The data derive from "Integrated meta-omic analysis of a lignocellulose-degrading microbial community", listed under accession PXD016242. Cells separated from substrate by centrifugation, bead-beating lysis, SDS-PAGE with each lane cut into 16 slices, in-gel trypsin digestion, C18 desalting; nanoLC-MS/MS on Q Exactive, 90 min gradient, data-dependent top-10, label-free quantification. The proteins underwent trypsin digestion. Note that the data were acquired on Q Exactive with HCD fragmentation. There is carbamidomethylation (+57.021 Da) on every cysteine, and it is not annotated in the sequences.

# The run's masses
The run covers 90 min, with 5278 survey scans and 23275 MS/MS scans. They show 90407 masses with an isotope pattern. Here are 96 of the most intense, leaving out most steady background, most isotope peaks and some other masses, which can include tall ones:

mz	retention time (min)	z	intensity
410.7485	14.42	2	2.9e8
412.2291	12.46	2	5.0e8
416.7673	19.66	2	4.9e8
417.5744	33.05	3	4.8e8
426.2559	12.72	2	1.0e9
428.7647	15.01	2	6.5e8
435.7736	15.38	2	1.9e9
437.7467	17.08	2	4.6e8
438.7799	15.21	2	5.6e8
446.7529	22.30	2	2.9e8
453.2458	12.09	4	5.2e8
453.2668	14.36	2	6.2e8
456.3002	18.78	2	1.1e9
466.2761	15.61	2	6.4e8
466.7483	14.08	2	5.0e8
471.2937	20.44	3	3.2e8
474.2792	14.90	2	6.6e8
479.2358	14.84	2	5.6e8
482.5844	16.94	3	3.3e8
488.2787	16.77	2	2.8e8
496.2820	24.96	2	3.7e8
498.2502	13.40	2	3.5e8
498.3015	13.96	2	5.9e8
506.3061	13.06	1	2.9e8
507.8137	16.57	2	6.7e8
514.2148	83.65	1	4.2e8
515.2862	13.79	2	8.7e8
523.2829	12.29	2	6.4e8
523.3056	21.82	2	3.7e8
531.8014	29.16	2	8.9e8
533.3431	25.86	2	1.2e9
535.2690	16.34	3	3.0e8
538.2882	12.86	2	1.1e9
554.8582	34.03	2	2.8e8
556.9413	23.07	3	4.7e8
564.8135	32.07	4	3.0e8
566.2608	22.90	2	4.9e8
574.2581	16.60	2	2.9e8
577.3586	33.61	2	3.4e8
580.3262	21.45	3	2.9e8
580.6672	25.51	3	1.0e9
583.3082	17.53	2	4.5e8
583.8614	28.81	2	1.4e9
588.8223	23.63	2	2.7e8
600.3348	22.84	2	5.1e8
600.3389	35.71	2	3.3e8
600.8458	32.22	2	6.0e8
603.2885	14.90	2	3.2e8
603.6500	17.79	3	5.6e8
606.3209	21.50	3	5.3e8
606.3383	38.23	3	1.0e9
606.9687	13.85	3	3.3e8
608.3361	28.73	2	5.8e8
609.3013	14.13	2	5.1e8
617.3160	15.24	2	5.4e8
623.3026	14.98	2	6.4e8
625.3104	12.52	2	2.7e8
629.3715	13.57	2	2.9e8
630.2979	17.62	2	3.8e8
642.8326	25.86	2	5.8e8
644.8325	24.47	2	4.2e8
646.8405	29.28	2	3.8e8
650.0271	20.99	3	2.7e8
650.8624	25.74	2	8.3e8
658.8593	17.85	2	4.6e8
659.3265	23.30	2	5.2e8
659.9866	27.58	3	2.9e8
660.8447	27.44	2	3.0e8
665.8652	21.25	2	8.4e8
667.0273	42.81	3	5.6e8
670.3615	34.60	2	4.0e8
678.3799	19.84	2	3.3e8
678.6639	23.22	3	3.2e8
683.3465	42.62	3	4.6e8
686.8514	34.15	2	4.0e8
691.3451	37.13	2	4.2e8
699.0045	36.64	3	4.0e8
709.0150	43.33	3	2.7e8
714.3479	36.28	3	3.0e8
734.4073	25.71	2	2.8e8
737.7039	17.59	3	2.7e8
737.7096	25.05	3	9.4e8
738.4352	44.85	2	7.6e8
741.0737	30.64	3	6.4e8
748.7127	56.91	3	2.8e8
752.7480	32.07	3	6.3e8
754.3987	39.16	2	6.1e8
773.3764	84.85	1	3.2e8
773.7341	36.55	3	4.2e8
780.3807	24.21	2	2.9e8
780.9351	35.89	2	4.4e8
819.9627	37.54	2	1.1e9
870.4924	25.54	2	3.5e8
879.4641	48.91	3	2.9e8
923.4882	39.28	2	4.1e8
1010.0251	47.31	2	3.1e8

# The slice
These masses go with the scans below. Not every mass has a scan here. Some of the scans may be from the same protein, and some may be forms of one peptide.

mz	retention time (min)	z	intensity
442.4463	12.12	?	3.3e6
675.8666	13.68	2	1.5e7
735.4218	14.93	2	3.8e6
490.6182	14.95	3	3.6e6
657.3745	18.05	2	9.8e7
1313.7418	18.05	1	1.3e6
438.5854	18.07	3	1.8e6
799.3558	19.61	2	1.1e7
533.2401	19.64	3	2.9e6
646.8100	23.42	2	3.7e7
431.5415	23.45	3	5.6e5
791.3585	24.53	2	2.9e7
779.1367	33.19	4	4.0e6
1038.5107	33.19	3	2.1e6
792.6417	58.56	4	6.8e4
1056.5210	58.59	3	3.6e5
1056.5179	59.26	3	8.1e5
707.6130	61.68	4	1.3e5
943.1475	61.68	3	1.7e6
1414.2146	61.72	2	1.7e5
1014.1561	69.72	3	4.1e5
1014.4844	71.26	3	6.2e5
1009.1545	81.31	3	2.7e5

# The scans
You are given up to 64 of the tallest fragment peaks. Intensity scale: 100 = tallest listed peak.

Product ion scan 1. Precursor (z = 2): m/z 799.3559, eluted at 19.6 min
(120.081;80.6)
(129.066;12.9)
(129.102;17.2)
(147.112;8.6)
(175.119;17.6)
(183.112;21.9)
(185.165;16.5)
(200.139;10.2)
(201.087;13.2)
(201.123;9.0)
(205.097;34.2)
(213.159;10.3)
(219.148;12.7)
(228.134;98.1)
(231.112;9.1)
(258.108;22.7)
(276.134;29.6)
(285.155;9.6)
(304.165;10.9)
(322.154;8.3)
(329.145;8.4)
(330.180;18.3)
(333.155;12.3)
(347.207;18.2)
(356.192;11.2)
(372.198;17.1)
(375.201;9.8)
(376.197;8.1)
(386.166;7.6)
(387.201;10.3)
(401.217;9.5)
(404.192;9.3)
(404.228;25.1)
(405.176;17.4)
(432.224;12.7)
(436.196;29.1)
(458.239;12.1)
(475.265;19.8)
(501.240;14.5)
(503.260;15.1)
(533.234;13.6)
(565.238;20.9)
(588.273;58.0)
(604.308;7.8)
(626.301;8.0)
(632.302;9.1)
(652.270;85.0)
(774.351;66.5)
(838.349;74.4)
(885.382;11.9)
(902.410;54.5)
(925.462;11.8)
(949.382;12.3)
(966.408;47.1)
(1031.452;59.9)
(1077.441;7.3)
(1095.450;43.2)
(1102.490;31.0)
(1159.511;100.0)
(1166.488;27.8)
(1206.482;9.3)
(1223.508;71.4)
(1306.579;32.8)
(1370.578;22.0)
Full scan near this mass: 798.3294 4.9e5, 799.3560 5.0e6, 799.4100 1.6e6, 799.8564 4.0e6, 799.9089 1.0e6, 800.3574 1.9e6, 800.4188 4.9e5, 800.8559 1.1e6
Peptide: AGVFGAEQWSENM[+15.9949]R (99%)
Annotated peaks: 120.081 [imm. F], 129.066 [b2], 175.119 [y1], 200.139 [a3], 201.087 [internal AE], 205.097 [internal FG], 228.134 [b3], 258.108 [internal EQ], 276.134 [internal FGA], 304.165 [internal GVF], 322.154 [y2], 329.145 [internal AEQ], 347.207 [a4], 372.198 [y3-CH4SO], 375.201 [b4], 386.166 [internal GAEQ], 404.228 [a5], 405.176 [internal FGAE], 432.224 [b5], 436.196 [y3], 475.265 [a6], 501.240 [y4-CH4SO], 503.260 [b6], 565.238 [y4], 588.273 [y5-CH4SO], 604.308 [a7], 632.302 [b7], 652.270 [y5], 774.351 [y6-CH4SO], 838.349 [y6], 902.410 [y7-CH4SO], 949.382 [y7-NH3], 966.408 [y7], 1031.452 [y8-CH4SO], 1077.441 [y8-H2O], 1095.450 [y8], 1102.490 [y9-CH4SO], 1159.511 [y10-CH4SO], 1166.488 [y9], 1206.482 [y10-NH3], 1223.508 [y10], 1306.579 [y11-CH4SO], 1370.578 [y11]

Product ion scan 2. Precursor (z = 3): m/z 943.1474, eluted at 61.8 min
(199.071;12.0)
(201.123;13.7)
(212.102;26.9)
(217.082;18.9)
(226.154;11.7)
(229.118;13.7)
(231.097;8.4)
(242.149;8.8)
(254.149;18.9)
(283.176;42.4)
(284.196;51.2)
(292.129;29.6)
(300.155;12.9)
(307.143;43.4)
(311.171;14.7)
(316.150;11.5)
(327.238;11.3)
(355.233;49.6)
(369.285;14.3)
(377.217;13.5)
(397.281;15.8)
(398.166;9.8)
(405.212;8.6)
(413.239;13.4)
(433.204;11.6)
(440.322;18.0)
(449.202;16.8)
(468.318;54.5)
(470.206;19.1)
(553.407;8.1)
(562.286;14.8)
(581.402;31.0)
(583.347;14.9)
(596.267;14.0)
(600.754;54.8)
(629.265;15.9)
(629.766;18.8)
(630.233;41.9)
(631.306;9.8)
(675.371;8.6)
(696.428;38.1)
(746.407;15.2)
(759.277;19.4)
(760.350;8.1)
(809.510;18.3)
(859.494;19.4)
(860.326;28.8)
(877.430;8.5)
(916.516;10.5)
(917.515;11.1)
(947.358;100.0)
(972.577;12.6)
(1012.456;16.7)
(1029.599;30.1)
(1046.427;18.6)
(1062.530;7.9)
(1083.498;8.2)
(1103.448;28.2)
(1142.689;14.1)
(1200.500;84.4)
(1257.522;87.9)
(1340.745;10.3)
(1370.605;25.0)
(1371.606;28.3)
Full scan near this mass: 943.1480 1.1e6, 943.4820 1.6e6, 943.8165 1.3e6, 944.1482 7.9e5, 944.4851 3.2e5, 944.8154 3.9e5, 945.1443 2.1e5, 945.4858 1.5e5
Peptide: LGIIAIDIYGLSEVIGPGVSTECYCK (99%)
Annotated peaks: 199.071 [internal SE-H2O], 201.123 [internal LS], 212.102 [internal GPG], 217.082 [internal SE], 229.118 [internal ID], 231.097 [internal TE], 254.149 [internal PGV], 284.196 [b3], 300.155 [internal AID], 307.143 [y2], 311.171 [internal GPGV], 316.150 [internal SEV], 355.233 [internal GIIA], 369.285 [a4], 397.281 [b4], 413.239 [internal IAID], 440.322 [a5], 449.202 [internal DIYG], 468.318 [b5], 470.206 [y3], 553.407 [a6], 581.402 [b6], 600.754 [y10^2], 629.265 [y11^2], 629.766 [y11^2 iso1], 630.233 [y4], 696.428 [b7], 759.277 [y5], 809.510 [b8], 860.326 [y6], 947.358 [y7], 972.577 [b9], 1029.599 [b10], 1046.427 [y8], 1103.448 [y9], 1142.689 [b11], 1200.500 [y10], 1257.522 [y11], 1340.745 [b13-H2O], 1370.605 [y12], 1371.606 [y12 iso1]

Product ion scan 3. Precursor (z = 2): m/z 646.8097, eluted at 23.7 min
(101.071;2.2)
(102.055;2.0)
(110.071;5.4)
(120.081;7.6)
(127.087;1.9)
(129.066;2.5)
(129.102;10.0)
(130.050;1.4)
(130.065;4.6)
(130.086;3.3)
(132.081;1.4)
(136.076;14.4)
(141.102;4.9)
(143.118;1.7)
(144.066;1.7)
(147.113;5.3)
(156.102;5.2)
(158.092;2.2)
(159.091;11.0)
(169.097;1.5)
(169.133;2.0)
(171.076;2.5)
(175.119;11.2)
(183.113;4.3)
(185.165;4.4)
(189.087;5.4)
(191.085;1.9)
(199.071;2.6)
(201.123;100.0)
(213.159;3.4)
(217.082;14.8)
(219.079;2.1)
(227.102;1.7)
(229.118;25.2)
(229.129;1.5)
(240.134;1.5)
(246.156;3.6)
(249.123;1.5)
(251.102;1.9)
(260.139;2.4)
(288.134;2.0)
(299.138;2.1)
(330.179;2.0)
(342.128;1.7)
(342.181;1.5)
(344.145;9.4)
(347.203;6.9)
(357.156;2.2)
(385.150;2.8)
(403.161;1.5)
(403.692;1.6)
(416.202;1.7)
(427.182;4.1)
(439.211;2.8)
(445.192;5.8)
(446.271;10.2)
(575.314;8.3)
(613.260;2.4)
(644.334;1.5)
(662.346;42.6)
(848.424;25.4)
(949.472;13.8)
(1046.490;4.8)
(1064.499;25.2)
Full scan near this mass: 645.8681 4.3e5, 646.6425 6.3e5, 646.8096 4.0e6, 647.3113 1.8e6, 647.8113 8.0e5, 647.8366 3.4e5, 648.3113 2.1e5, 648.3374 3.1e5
Peptide: DIDTWSEVTAR (99%)
Annotated peaks: 102.055 [imm. E], 158.092 [y1-NH3], 159.091 [imm. W], 175.119 [y1], 189.087 [internal DT-CO], 199.071 [internal DT-H2O], 201.123 [a2], 217.082 [internal DT], 229.118 [b2], 229.129 [y2-NH3], 246.156 [y2], 260.139 [internal TW-CO], 288.134 [internal TW], 330.179 [y3-NH3], 344.145 [b3], 347.203 [y3], 385.150 [internal DTW-H2O], 403.161 [internal DTW], 416.202 [y7-NH3^2], 427.182 [b4-H2O], 445.192 [b4], 446.271 [y4], 575.314 [y5], 613.260 [b5-H2O], 644.334 [y6-H2O], 662.346 [y6], 848.424 [y7], 949.472 [y8], 1046.490 [y9-H2O], 1064.499 [y9]

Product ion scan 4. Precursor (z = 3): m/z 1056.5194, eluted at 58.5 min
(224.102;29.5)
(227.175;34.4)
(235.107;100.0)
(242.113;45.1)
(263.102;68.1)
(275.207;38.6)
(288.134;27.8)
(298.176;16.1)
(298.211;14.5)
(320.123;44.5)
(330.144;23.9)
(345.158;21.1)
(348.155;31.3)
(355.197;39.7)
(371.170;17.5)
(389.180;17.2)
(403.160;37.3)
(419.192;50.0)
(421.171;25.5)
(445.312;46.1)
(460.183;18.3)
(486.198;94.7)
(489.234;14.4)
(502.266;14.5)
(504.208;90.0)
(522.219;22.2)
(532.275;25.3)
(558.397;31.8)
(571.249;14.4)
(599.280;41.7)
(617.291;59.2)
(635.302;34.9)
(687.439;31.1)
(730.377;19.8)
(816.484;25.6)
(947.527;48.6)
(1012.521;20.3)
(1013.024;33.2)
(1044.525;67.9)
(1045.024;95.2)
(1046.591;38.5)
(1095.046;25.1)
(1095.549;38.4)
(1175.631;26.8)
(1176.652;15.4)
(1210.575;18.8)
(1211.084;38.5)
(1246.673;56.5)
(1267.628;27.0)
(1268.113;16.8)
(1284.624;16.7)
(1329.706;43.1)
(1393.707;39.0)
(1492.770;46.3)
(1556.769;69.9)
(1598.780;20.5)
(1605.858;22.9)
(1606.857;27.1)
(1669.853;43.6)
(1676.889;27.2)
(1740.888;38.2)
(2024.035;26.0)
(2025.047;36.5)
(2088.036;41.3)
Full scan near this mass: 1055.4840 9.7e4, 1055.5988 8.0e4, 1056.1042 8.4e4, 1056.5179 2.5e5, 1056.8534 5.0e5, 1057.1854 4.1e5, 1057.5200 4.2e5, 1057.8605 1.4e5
Peptide: DFGTTILACTPSYALYM[+15.9949]AEVMEELGIKK (99%)
Annotated peaks: 227.175 [internal IL], 235.107 [a2], 263.102 [b2], 275.207 [y2], 298.211 [internal ILA], 320.123 [b3], 330.144 [internal PSY-H2O], 345.158 [internal LAC], 348.155 [internal PSY], 403.160 [b4-H2O], 419.192 [internal PSYA], 421.171 [b4], 445.312 [y4], 504.208 [b5-H2O], 522.219 [b5], 532.275 [internal PSYAL], 558.397 [y5], 617.291 [b6-H2O], 635.302 [b6], 687.439 [y6], 730.377 [b7-H2O], 816.484 [y7], 947.527 [y8], 1012.521 [y18-CH4SO^2], 1013.024 [y18-CH4SO^2 iso1], 1044.525 [y18^2], 1045.024 [y18^2 iso1], 1046.591 [y9], 1095.046 [y19^2], 1095.549 [y19^2 iso1], 1175.631 [y10], 1210.575 [y21^2], 1211.084 [y21^2 iso1], 1246.673 [y11], 1329.706 [y12-CH4SO], 1393.707 [y12], 1492.770 [y13-CH4SO], 1556.769 [y13], 1605.858 [y14-CH4SO], 1606.857 [y14-CH4SO iso1], 1669.853 [y14], 1676.889 [y15-CH4SO], 1740.888 [y15], 2024.035 [y18-CH4SO], 2025.047 [y18-CH4SO iso1], 2088.036 [y18]

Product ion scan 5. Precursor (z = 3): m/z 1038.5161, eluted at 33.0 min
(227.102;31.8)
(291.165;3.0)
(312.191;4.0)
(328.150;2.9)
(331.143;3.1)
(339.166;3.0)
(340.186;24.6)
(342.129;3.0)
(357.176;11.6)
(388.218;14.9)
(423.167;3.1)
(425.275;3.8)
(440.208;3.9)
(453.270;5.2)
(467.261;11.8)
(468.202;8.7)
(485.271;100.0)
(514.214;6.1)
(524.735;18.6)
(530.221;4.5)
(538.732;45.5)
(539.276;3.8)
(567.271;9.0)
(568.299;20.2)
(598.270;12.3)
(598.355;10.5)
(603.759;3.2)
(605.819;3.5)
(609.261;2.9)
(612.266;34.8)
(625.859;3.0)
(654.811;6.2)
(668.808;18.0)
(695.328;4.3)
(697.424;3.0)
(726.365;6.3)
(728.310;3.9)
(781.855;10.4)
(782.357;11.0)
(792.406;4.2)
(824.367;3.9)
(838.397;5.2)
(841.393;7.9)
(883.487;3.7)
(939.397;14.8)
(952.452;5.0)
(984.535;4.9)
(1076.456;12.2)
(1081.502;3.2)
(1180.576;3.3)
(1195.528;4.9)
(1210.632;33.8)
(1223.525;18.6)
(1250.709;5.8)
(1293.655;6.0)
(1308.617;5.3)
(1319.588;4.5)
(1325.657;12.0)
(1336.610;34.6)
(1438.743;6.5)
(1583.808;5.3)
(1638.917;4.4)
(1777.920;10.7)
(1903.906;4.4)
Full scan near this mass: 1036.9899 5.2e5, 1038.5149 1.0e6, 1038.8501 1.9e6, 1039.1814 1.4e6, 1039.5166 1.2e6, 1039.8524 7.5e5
Peptide: CGLHVQEDHFIPEIIDPETGEVLPPGSK (99%)
Annotated peaks: 227.102 [internal PE], 291.165 [y3], 328.150 [internal PET], 331.143 [b3], 339.166 [b6-H2O^2], 340.186 [internal IPE], 342.129 [internal DPE], 357.176 [internal VQE], 388.218 [y4], 440.208 [a4], 453.270 [internal IPEI], 467.261 [y5-H2O], 468.202 [b4], 485.271 [y5], 514.214 [internal PETGE], 530.221 [b9-NH3^2], 538.732 [b9^2], 539.276 [a5], 567.271 [b5], 568.299 [internal PEIID], 598.355 [y6], 605.819 [y12^2], 612.266 [b10^2], 668.808 [b11^2], 695.328 [b6], 697.424 [y7], 781.855 [b13^2], 782.357 [b13^2 iso1], 824.367 [b7], 838.397 [b14^2], 883.487 [y9], 939.397 [b8], 952.452 [b16^2], 984.535 [y10], 1076.456 [b9], 1195.528 [a10], 1210.632 [y12], 1223.525 [b10], 1308.617 [a11], 1319.588 [b11-NH3], 1325.657 [y13], 1336.610 [b11], 1438.743 [y14], 1777.920 [y17], 1903.906 [b16]

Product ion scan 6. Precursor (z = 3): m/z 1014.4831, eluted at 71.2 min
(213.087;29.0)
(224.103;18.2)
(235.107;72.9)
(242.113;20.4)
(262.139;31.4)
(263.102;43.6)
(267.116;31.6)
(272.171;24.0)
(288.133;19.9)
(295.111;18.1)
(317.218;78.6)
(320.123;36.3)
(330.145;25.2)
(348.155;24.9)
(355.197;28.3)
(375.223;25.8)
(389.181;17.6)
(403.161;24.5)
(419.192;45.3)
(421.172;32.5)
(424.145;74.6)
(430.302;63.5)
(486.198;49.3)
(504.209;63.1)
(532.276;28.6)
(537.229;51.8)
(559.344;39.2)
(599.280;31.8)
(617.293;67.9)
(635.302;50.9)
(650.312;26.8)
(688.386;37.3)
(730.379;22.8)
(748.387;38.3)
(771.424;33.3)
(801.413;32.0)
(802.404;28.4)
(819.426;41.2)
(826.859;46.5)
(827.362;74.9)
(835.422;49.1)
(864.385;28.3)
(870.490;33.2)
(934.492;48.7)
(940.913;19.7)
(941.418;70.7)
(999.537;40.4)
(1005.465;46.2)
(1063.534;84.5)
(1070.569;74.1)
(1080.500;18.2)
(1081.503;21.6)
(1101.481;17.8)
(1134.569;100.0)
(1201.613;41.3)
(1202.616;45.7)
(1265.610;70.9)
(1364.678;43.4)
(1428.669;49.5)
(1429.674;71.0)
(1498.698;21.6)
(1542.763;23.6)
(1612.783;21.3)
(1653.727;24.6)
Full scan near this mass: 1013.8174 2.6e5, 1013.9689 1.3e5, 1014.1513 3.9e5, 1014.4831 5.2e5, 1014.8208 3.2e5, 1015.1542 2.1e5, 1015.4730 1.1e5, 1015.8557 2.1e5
Peptide: DFGTTILACTPSYALYMAEVM[+15.9949]EELGIK as its M+2 isotope (99%)
Annotated peaks: 235.107 [a2], 263.102 [b2], 267.116 [internal YM-CO], 295.111 [internal YM], 317.218 [y3], 320.123 [b3], 330.145 [internal PSY-H2O], 348.155 [internal PSY], 403.161 [b4-H2O], 419.192 [internal PSYA], 421.172 [b4], 430.302 [y4], 504.209 [b5-H2O], 532.276 [internal PSYAL], 559.344 [y5], 617.293 [b6-H2O], 635.302 [b6], 688.386 [y6], 730.379 [b7-H2O], 748.387 [b7], 771.424 [y7-CH4SO], 801.413 [b8-H2O], 819.426 [b8], 835.422 [y7], 870.490 [y8-CH4SO], 934.492 [y8], 999.537 [y9-CH4SO], 1063.534 [y9], 1070.569 [y10-CH4SO], 1080.500 [b10], 1081.503 [b10 iso1], 1134.569 [y10], 1201.613 [y11-CH4SO], 1202.616 [y11-CH4SO iso1], 1265.610 [y11], 1364.678 [y12-CH4SO], 1428.669 [y12], 1429.674 [y12 iso1], 1498.698 [b14], 1612.783 [y14]

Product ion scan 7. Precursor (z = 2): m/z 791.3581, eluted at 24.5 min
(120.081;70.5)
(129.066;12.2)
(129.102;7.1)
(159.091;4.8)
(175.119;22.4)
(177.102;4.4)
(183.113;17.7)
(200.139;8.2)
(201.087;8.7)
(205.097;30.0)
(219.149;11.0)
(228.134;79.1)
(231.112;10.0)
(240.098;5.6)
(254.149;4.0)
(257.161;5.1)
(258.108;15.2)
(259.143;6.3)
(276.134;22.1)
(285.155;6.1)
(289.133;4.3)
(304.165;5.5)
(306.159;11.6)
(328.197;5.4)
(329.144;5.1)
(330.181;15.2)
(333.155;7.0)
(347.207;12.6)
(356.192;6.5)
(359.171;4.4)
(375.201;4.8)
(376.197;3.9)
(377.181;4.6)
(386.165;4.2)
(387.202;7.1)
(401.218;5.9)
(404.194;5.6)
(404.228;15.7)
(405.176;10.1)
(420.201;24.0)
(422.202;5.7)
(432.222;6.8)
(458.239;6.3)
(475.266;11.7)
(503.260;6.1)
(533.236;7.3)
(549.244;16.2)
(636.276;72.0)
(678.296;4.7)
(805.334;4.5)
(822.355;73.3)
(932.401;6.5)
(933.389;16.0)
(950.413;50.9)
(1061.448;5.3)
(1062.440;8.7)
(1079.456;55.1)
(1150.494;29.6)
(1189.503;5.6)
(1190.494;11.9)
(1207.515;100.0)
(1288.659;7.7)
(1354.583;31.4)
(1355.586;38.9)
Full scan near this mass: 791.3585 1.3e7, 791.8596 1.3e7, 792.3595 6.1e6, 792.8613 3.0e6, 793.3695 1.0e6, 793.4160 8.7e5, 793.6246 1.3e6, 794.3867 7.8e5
Relative to scan 1, the neutral mass is about 16.00 Da lighter. The peaks in common include scan 1's b2, b3, b4, b5, b6 and y1. Moved by the same mass: that scan's y2 to 306.159, y3 to 420.201, y4 to 549.244, y5 to 636.276, y6 to 822.355.
Peptide: AGVFGAEQWSENMR (99%)
Annotated peaks: 120.081 [imm. F], 129.066 [b2], 159.091 [imm. W], 175.119 [y1], 177.102 [internal FG-CO], 200.139 [a3], 201.087 [internal AE], 205.097 [internal FG], 228.134 [b3], 240.098 [internal EQ-H2O], 258.108 [internal EQ], 276.134 [internal FGA], 289.133 [y2-NH3], 304.165 [internal GVF], 306.159 [y2], 329.144 [internal AEQ], 347.207 [a4], 375.201 [b4], 386.165 [internal GAEQ], 404.228 [a5], 405.176 [internal FGAE], 420.201 [y3], 432.222 [b5], 475.266 [a6], 503.260 [b6], 549.244 [y4], 636.276 [y5], 805.334 [y6-NH3], 822.355 [y6], 932.401 [y7-H2O], 933.389 [y7-NH3], 950.413 [y7], 1061.448 [y8-H2O], 1079.456 [y8], 1150.494 [y9], 1189.503 [y10-H2O], 1190.494 [y10-NH3], 1207.515 [y10], 1354.583 [y11], 1355.586 [y11 iso1]

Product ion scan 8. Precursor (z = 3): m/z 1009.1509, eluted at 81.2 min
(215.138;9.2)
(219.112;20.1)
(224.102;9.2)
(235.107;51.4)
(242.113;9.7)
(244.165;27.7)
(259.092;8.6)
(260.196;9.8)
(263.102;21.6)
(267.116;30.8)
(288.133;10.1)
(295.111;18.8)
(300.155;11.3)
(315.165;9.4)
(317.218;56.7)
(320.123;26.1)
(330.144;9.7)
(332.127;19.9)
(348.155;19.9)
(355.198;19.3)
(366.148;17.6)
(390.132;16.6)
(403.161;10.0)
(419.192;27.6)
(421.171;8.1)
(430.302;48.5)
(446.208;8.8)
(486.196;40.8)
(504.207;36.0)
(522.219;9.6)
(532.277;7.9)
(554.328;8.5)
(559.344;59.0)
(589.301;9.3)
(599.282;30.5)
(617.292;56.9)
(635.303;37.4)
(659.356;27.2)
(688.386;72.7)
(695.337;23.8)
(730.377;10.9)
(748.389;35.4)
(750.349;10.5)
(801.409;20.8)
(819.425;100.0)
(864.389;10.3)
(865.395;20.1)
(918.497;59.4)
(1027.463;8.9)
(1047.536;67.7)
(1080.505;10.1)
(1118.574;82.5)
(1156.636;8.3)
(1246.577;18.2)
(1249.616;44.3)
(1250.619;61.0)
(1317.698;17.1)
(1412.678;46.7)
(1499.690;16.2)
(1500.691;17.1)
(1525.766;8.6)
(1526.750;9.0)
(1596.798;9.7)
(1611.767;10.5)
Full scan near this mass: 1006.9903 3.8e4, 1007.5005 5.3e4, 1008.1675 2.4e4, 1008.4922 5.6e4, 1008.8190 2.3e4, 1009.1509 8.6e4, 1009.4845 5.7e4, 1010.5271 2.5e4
Peptide: DFGTTILACTPSYALYMAEVMEELGIK as its M+2 isotope (99%)
Annotated peaks: 215.138 [internal TI], 235.107 [a2], 259.092 [internal EE], 260.196 [y2], 263.102 [b2], 267.116 [internal YM-CO], 295.111 [internal YM], 300.155 [internal AEV], 317.218 [y3], 320.123 [b3], 330.144 [internal PSY-H2O], 332.127 [internal MAE], 348.155 [internal PSY], 366.148 [internal YMA], 390.132 [internal MEE], 403.161 [b4-H2O], 419.192 [internal PSYA], 421.171 [b4], 430.302 [y4], 446.208 [internal LACT], 504.207 [b5-H2O], 522.219 [b5], 532.277 [internal PSYAL], 559.344 [y5], 617.292 [b6-H2O], 635.303 [b6], 688.386 [y6], 695.337 [internal PSYALY], 730.377 [b7-H2O], 748.389 [b7], 801.409 [b8-H2O], 819.425 [b8], 918.497 [y8], 1047.536 [y9], 1080.505 [b10], 1118.574 [y10], 1246.577 [b12-H2O], 1249.616 [y11], 1250.619 [y11 iso1], 1412.678 [y12], 1525.766 [y13], 1596.798 [y14], 1611.767 [b15]

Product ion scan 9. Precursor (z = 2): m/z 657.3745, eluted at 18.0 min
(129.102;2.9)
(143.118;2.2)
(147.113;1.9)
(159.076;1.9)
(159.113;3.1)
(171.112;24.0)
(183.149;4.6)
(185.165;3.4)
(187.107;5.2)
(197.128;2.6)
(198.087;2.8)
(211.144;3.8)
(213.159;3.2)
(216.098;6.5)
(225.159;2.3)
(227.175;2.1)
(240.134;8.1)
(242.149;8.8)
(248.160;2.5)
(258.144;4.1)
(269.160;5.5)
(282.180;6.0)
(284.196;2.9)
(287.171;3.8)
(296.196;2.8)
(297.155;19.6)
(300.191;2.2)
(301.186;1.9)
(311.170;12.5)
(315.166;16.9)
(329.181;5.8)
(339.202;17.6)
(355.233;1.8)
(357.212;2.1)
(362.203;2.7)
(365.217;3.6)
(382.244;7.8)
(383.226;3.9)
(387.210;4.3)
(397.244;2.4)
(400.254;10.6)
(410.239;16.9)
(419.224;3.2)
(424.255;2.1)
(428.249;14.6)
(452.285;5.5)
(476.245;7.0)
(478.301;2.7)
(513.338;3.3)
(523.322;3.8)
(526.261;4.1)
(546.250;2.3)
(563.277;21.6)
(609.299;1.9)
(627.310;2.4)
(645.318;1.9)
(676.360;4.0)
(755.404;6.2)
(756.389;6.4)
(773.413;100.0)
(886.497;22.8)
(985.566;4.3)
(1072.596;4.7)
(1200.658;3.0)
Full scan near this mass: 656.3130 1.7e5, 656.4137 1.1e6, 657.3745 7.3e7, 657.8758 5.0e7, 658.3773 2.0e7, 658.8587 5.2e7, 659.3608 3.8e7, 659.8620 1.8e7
Peptide: IGASVIPISGGNTK (99%)
Annotated peaks: 129.102 [y1-H2O], 143.118 [a2], 147.113 [y1], 159.076 [internal AS], 159.113 [internal SV-CO], 171.112 [b2], 183.149 [internal IP-CO], 185.165 [internal VI-CO], 187.107 [internal SV], 198.087 [internal NT-H2O], 211.144 [internal IP], 213.159 [internal VI], 216.098 [internal NT], 240.134 [internal ASV-H2O], 242.149 [b3], 248.160 [y2], 258.144 [internal ASV], 282.180 [internal SVI-H2O], 300.191 [internal SVI], 301.186 [a4], 311.170 [b4-H2O], 315.166 [internal GASV], 329.181 [b4], 362.203 [y3], 387.210 [y8^2], 397.244 [internal SVIP], 400.254 [a5], 410.239 [b5-H2O], 419.224 [y4], 428.249 [b5], 476.245 [y5], 523.322 [b6-H2O], 526.261 [internal PISGGN], 546.250 [y6-NH3], 563.277 [y6], 676.360 [y7], 755.404 [y8-H2O], 756.389 [y8-NH3], 773.413 [y8], 886.497 [y9], 985.566 [y10], 1072.596 [y11], 1200.658 [y13]

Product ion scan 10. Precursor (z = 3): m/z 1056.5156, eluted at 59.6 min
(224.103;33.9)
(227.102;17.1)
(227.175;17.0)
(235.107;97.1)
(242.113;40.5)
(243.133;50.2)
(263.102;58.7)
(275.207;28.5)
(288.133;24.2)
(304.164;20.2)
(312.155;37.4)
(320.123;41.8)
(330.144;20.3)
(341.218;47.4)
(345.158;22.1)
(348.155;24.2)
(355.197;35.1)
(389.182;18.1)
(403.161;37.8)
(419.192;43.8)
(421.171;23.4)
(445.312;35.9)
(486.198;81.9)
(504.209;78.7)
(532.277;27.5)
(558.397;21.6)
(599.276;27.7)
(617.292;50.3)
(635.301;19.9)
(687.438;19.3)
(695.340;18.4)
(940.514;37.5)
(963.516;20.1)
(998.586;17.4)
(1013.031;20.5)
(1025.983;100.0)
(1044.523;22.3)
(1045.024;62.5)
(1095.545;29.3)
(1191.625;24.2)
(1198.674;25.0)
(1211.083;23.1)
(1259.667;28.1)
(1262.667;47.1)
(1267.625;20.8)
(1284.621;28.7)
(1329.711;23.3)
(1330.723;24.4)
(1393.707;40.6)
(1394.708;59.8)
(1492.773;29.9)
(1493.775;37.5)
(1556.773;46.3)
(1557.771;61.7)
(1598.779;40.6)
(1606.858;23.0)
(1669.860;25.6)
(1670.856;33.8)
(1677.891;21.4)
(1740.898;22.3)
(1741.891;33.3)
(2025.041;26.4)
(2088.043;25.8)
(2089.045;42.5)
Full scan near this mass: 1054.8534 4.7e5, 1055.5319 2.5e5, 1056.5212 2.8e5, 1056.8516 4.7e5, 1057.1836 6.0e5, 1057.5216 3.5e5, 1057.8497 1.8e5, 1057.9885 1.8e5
Same precursor as scan 4. A modification may sit on another residue here, which would move the fragments between the two sites. Shared peaks include scan 4's y5, y6, y12, y13, y14, y15, y18 and y18^2.
Peptide: DFGTTILACTPSYALYMAEVM[+15.9949]EELGIKK (99%)
Annotated peaks: 235.107 [a2], 263.102 [b2], 275.207 [y2], 320.123 [b3], 330.144 [internal PSY-H2O], 345.158 [internal LAC], 348.155 [internal PSY], 403.161 [b4-H2O], 419.192 [internal PSYA], 421.171 [b4], 445.312 [y4], 504.209 [b5-H2O], 532.277 [internal PSYAL], 558.397 [y5], 617.292 [b6-H2O], 635.301 [b6], 687.438 [y6], 695.340 [internal PSYALY], 963.516 [y8], 998.586 [y9-CH4SO], 1044.523 [y18^2], 1191.625 [y10], 1198.674 [y11-CH4SO], 1262.667 [y11], 1329.711 [y12-CH4SO], 1330.723 [y12-CH4SO iso1], 1393.707 [y12], 1394.708 [y12 iso1], 1492.773 [y13-CH4SO], 1493.775 [y13-CH4SO iso1], 1556.773 [y13], 1557.771 [y13 iso1], 1669.860 [y14], 1670.856 [y14 iso1], 1740.898 [y15], 1741.891 [y15 iso1], 2088.043 [y18], 2089.045 [y18 iso1]

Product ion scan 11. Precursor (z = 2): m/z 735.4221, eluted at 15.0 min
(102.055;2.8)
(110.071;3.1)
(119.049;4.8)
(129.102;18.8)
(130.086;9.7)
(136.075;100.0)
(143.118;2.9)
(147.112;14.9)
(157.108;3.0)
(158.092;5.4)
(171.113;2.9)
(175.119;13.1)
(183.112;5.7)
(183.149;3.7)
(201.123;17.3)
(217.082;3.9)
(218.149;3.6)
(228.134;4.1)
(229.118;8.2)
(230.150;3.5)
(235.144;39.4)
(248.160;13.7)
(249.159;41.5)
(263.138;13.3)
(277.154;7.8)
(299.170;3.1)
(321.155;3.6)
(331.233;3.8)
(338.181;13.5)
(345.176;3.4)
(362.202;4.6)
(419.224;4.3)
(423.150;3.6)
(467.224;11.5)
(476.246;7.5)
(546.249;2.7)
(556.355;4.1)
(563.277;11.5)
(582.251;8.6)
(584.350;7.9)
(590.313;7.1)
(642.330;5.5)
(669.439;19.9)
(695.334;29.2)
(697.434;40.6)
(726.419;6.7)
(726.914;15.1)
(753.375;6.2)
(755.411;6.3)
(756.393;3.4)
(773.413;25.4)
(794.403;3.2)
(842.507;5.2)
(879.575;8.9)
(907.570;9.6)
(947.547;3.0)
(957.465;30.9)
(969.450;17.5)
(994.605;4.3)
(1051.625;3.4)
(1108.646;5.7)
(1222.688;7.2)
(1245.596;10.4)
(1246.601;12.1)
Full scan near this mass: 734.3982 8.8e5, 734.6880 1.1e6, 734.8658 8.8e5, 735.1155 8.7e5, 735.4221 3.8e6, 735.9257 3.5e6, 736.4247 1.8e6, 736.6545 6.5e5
Relative to scan 9, this peptide measures about 156.10 Da heavier. Recurring here: that scan's y1, y2, y3, y4, y5, y6 and y8. Shifted by that mass: that scan's b5 to 584.350 (b6 here).
Peptide: RIGASVIPISGGNTK (99%)
Annotated peaks: 129.102 [y1-H2O], 130.086 [y1-NH3], 147.112 [y1], 230.150 [y2-H2O], 248.160 [y2], 345.176 [y3-NH3], 362.202 [y3], 419.224 [y4], 476.246 [y5], 546.249 [y6-NH3], 556.355 [a6], 563.277 [y6], 584.350 [b6], 669.439 [a7], 697.434 [b7], 726.419 [prec-H2O^2], 726.914 [prec-NH3^2], 756.393 [y8-NH3], 773.413 [y8], 879.575 [a9], 907.570 [b9], 994.605 [b10], 1051.625 [b11], 1108.646 [b12], 1222.688 [b13]

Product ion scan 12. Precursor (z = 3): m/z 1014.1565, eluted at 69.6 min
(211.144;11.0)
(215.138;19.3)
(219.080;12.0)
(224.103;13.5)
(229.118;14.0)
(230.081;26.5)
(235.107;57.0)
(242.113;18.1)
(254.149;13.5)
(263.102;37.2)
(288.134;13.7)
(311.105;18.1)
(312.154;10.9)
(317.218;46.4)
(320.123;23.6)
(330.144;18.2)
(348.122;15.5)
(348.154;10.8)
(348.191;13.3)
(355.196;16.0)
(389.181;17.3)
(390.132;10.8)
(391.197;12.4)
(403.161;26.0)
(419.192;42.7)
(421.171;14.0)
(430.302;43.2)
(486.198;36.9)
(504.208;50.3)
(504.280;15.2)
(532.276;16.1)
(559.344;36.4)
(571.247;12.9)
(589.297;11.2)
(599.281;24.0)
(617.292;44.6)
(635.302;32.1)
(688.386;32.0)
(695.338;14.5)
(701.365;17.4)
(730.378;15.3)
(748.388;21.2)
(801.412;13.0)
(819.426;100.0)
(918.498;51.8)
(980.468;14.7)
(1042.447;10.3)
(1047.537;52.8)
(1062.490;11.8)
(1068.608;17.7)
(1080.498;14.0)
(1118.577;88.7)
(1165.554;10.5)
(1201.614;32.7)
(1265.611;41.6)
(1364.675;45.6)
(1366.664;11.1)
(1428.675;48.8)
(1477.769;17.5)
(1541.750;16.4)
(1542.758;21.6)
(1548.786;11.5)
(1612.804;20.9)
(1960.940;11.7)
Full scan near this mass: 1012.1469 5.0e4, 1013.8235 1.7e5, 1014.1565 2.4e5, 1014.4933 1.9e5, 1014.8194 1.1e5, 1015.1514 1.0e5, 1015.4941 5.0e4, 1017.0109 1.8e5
Peptide: DFGTTILACTPSYALYM[+15.9949]AEVMEELGIK as its M+1 isotope (99%)
Annotated peaks: 215.138 [internal TI], 219.080 [internal M[+15.9949]A], 229.118 [internal EV], 235.107 [a2], 263.102 [b2], 311.105 [internal YM[+15.9949]], 317.218 [y3], 320.123 [b3], 330.144 [internal PSY-H2O], 348.122 [internal M[+15.9949]AE], 348.154 [internal PSY], 348.191 [internal YAL], 390.132 [internal MEE], 403.161 [b4-H2O], 419.192 [internal PSYA], 421.171 [b4], 430.302 [y4], 504.208 [b5-H2O], 532.276 [internal PSYAL], 559.344 [y5], 617.292 [b6-H2O], 635.302 [b6], 688.386 [y6], 695.338 [internal PSYALY], 730.378 [b7-H2O], 748.388 [b7], 801.412 [b8-H2O], 819.426 [b8], 918.498 [y8], 980.468 [y17^2], 1047.537 [y9], 1062.490 [b10-H2O], 1080.498 [b10], 1118.577 [y10], 1201.614 [y11-CH4SO], 1265.611 [y11], 1364.675 [y12-CH4SO], 1428.675 [y12], 1541.750 [y13], 1542.758 [y13 iso1], 1548.786 [y14-CH4SO], 1612.804 [y14]

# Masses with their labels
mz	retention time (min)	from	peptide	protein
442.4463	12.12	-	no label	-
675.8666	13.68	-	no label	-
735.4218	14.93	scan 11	RIGASVIPISGGNTK	Phenylacetate-coenzyme A ligase (A3DD21)
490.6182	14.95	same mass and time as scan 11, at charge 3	RIGASVIPISGGNTK	Phenylacetate-coenzyme A ligase (A3DD21)
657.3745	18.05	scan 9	IGASVIPISGGNTK	Phenylacetate-coenzyme A ligase (A3DD21)
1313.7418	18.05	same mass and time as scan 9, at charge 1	IGASVIPISGGNTK	Phenylacetate-coenzyme A ligase (A3DD21)
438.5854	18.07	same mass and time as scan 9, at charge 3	IGASVIPISGGNTK	Phenylacetate-coenzyme A ligase (A3DD21)
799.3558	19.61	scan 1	AGVFGAEQWSENM[+15.9949]R	Phenylacetate-coenzyme A ligase (A3DD21)
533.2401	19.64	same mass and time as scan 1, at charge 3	AGVFGAEQWSENM[+15.9949]R	Phenylacetate-coenzyme A ligase (A3DD21)
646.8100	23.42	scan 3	DIDTWSEVTAR	Phenylacetate-coenzyme A ligase (A3DD21)
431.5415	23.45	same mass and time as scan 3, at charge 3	DIDTWSEVTAR	Phenylacetate-coenzyme A ligase (A3DD21)
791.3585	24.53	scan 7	AGVFGAEQWSENMR	Phenylacetate-coenzyme A ligase (A3DD21)
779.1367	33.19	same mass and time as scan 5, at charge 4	CGLHVQEDHFIPEIIDPETGEVLPPGSK	Phenylacetate-coenzyme A ligase (A3DD21)
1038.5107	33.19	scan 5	CGLHVQEDHFIPEIIDPETGEVLPPGSK	Phenylacetate-coenzyme A ligase (A3DD21)
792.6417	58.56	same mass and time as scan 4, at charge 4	DFGTTILACTPSYALYM[+15.9949]AEVMEELGIKK	Phenylacetate-coenzyme A ligase (A3DD21)
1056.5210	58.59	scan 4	DFGTTILACTPSYALYM[+15.9949]AEVMEELGIKK	Phenylacetate-coenzyme A ligase (A3DD21)
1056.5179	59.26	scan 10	DFGTTILACTPSYALYMAEVM[+15.9949]EELGIKK	Phenylacetate-coenzyme A ligase (A3DD21)
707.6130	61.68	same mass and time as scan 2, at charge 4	LGIIAIDIYGLSEVIGPGVSTECYCK	Phenylacetate-coenzyme A ligase (A3DD21)
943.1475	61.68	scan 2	LGIIAIDIYGLSEVIGPGVSTECYCK	Phenylacetate-coenzyme A ligase (A3DD21)
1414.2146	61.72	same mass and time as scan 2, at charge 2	LGIIAIDIYGLSEVIGPGVSTECYCK	Phenylacetate-coenzyme A ligase (A3DD21)
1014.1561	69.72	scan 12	DFGTTILACTPSYALYM[+15.9949]AEVMEELGIK as its M+1 isotope	Phenylacetate-coenzyme A ligase (A3DD21)
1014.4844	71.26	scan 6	DFGTTILACTPSYALYMAEVM[+15.9949]EELGIK as its M+2 isotope	Phenylacetate-coenzyme A ligase (A3DD21)
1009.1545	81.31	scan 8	DFGTTILACTPSYALYMAEVMEELGIK as its M+2 isotope	Phenylacetate-coenzyme A ligase (A3DD21)

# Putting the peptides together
- Scans 1, 2, 3, 4, 5, 6, 7, 8, 9, 10, 11 and 12: 8 peptides of Phenylacetate-coenzyme A ligase (Cthe_0615, A3DD21, Acetivibrio thermocellus). These scans cover residues 107-117, 151-165, 173-200, 207-220 and 227-280 of its 433 residues.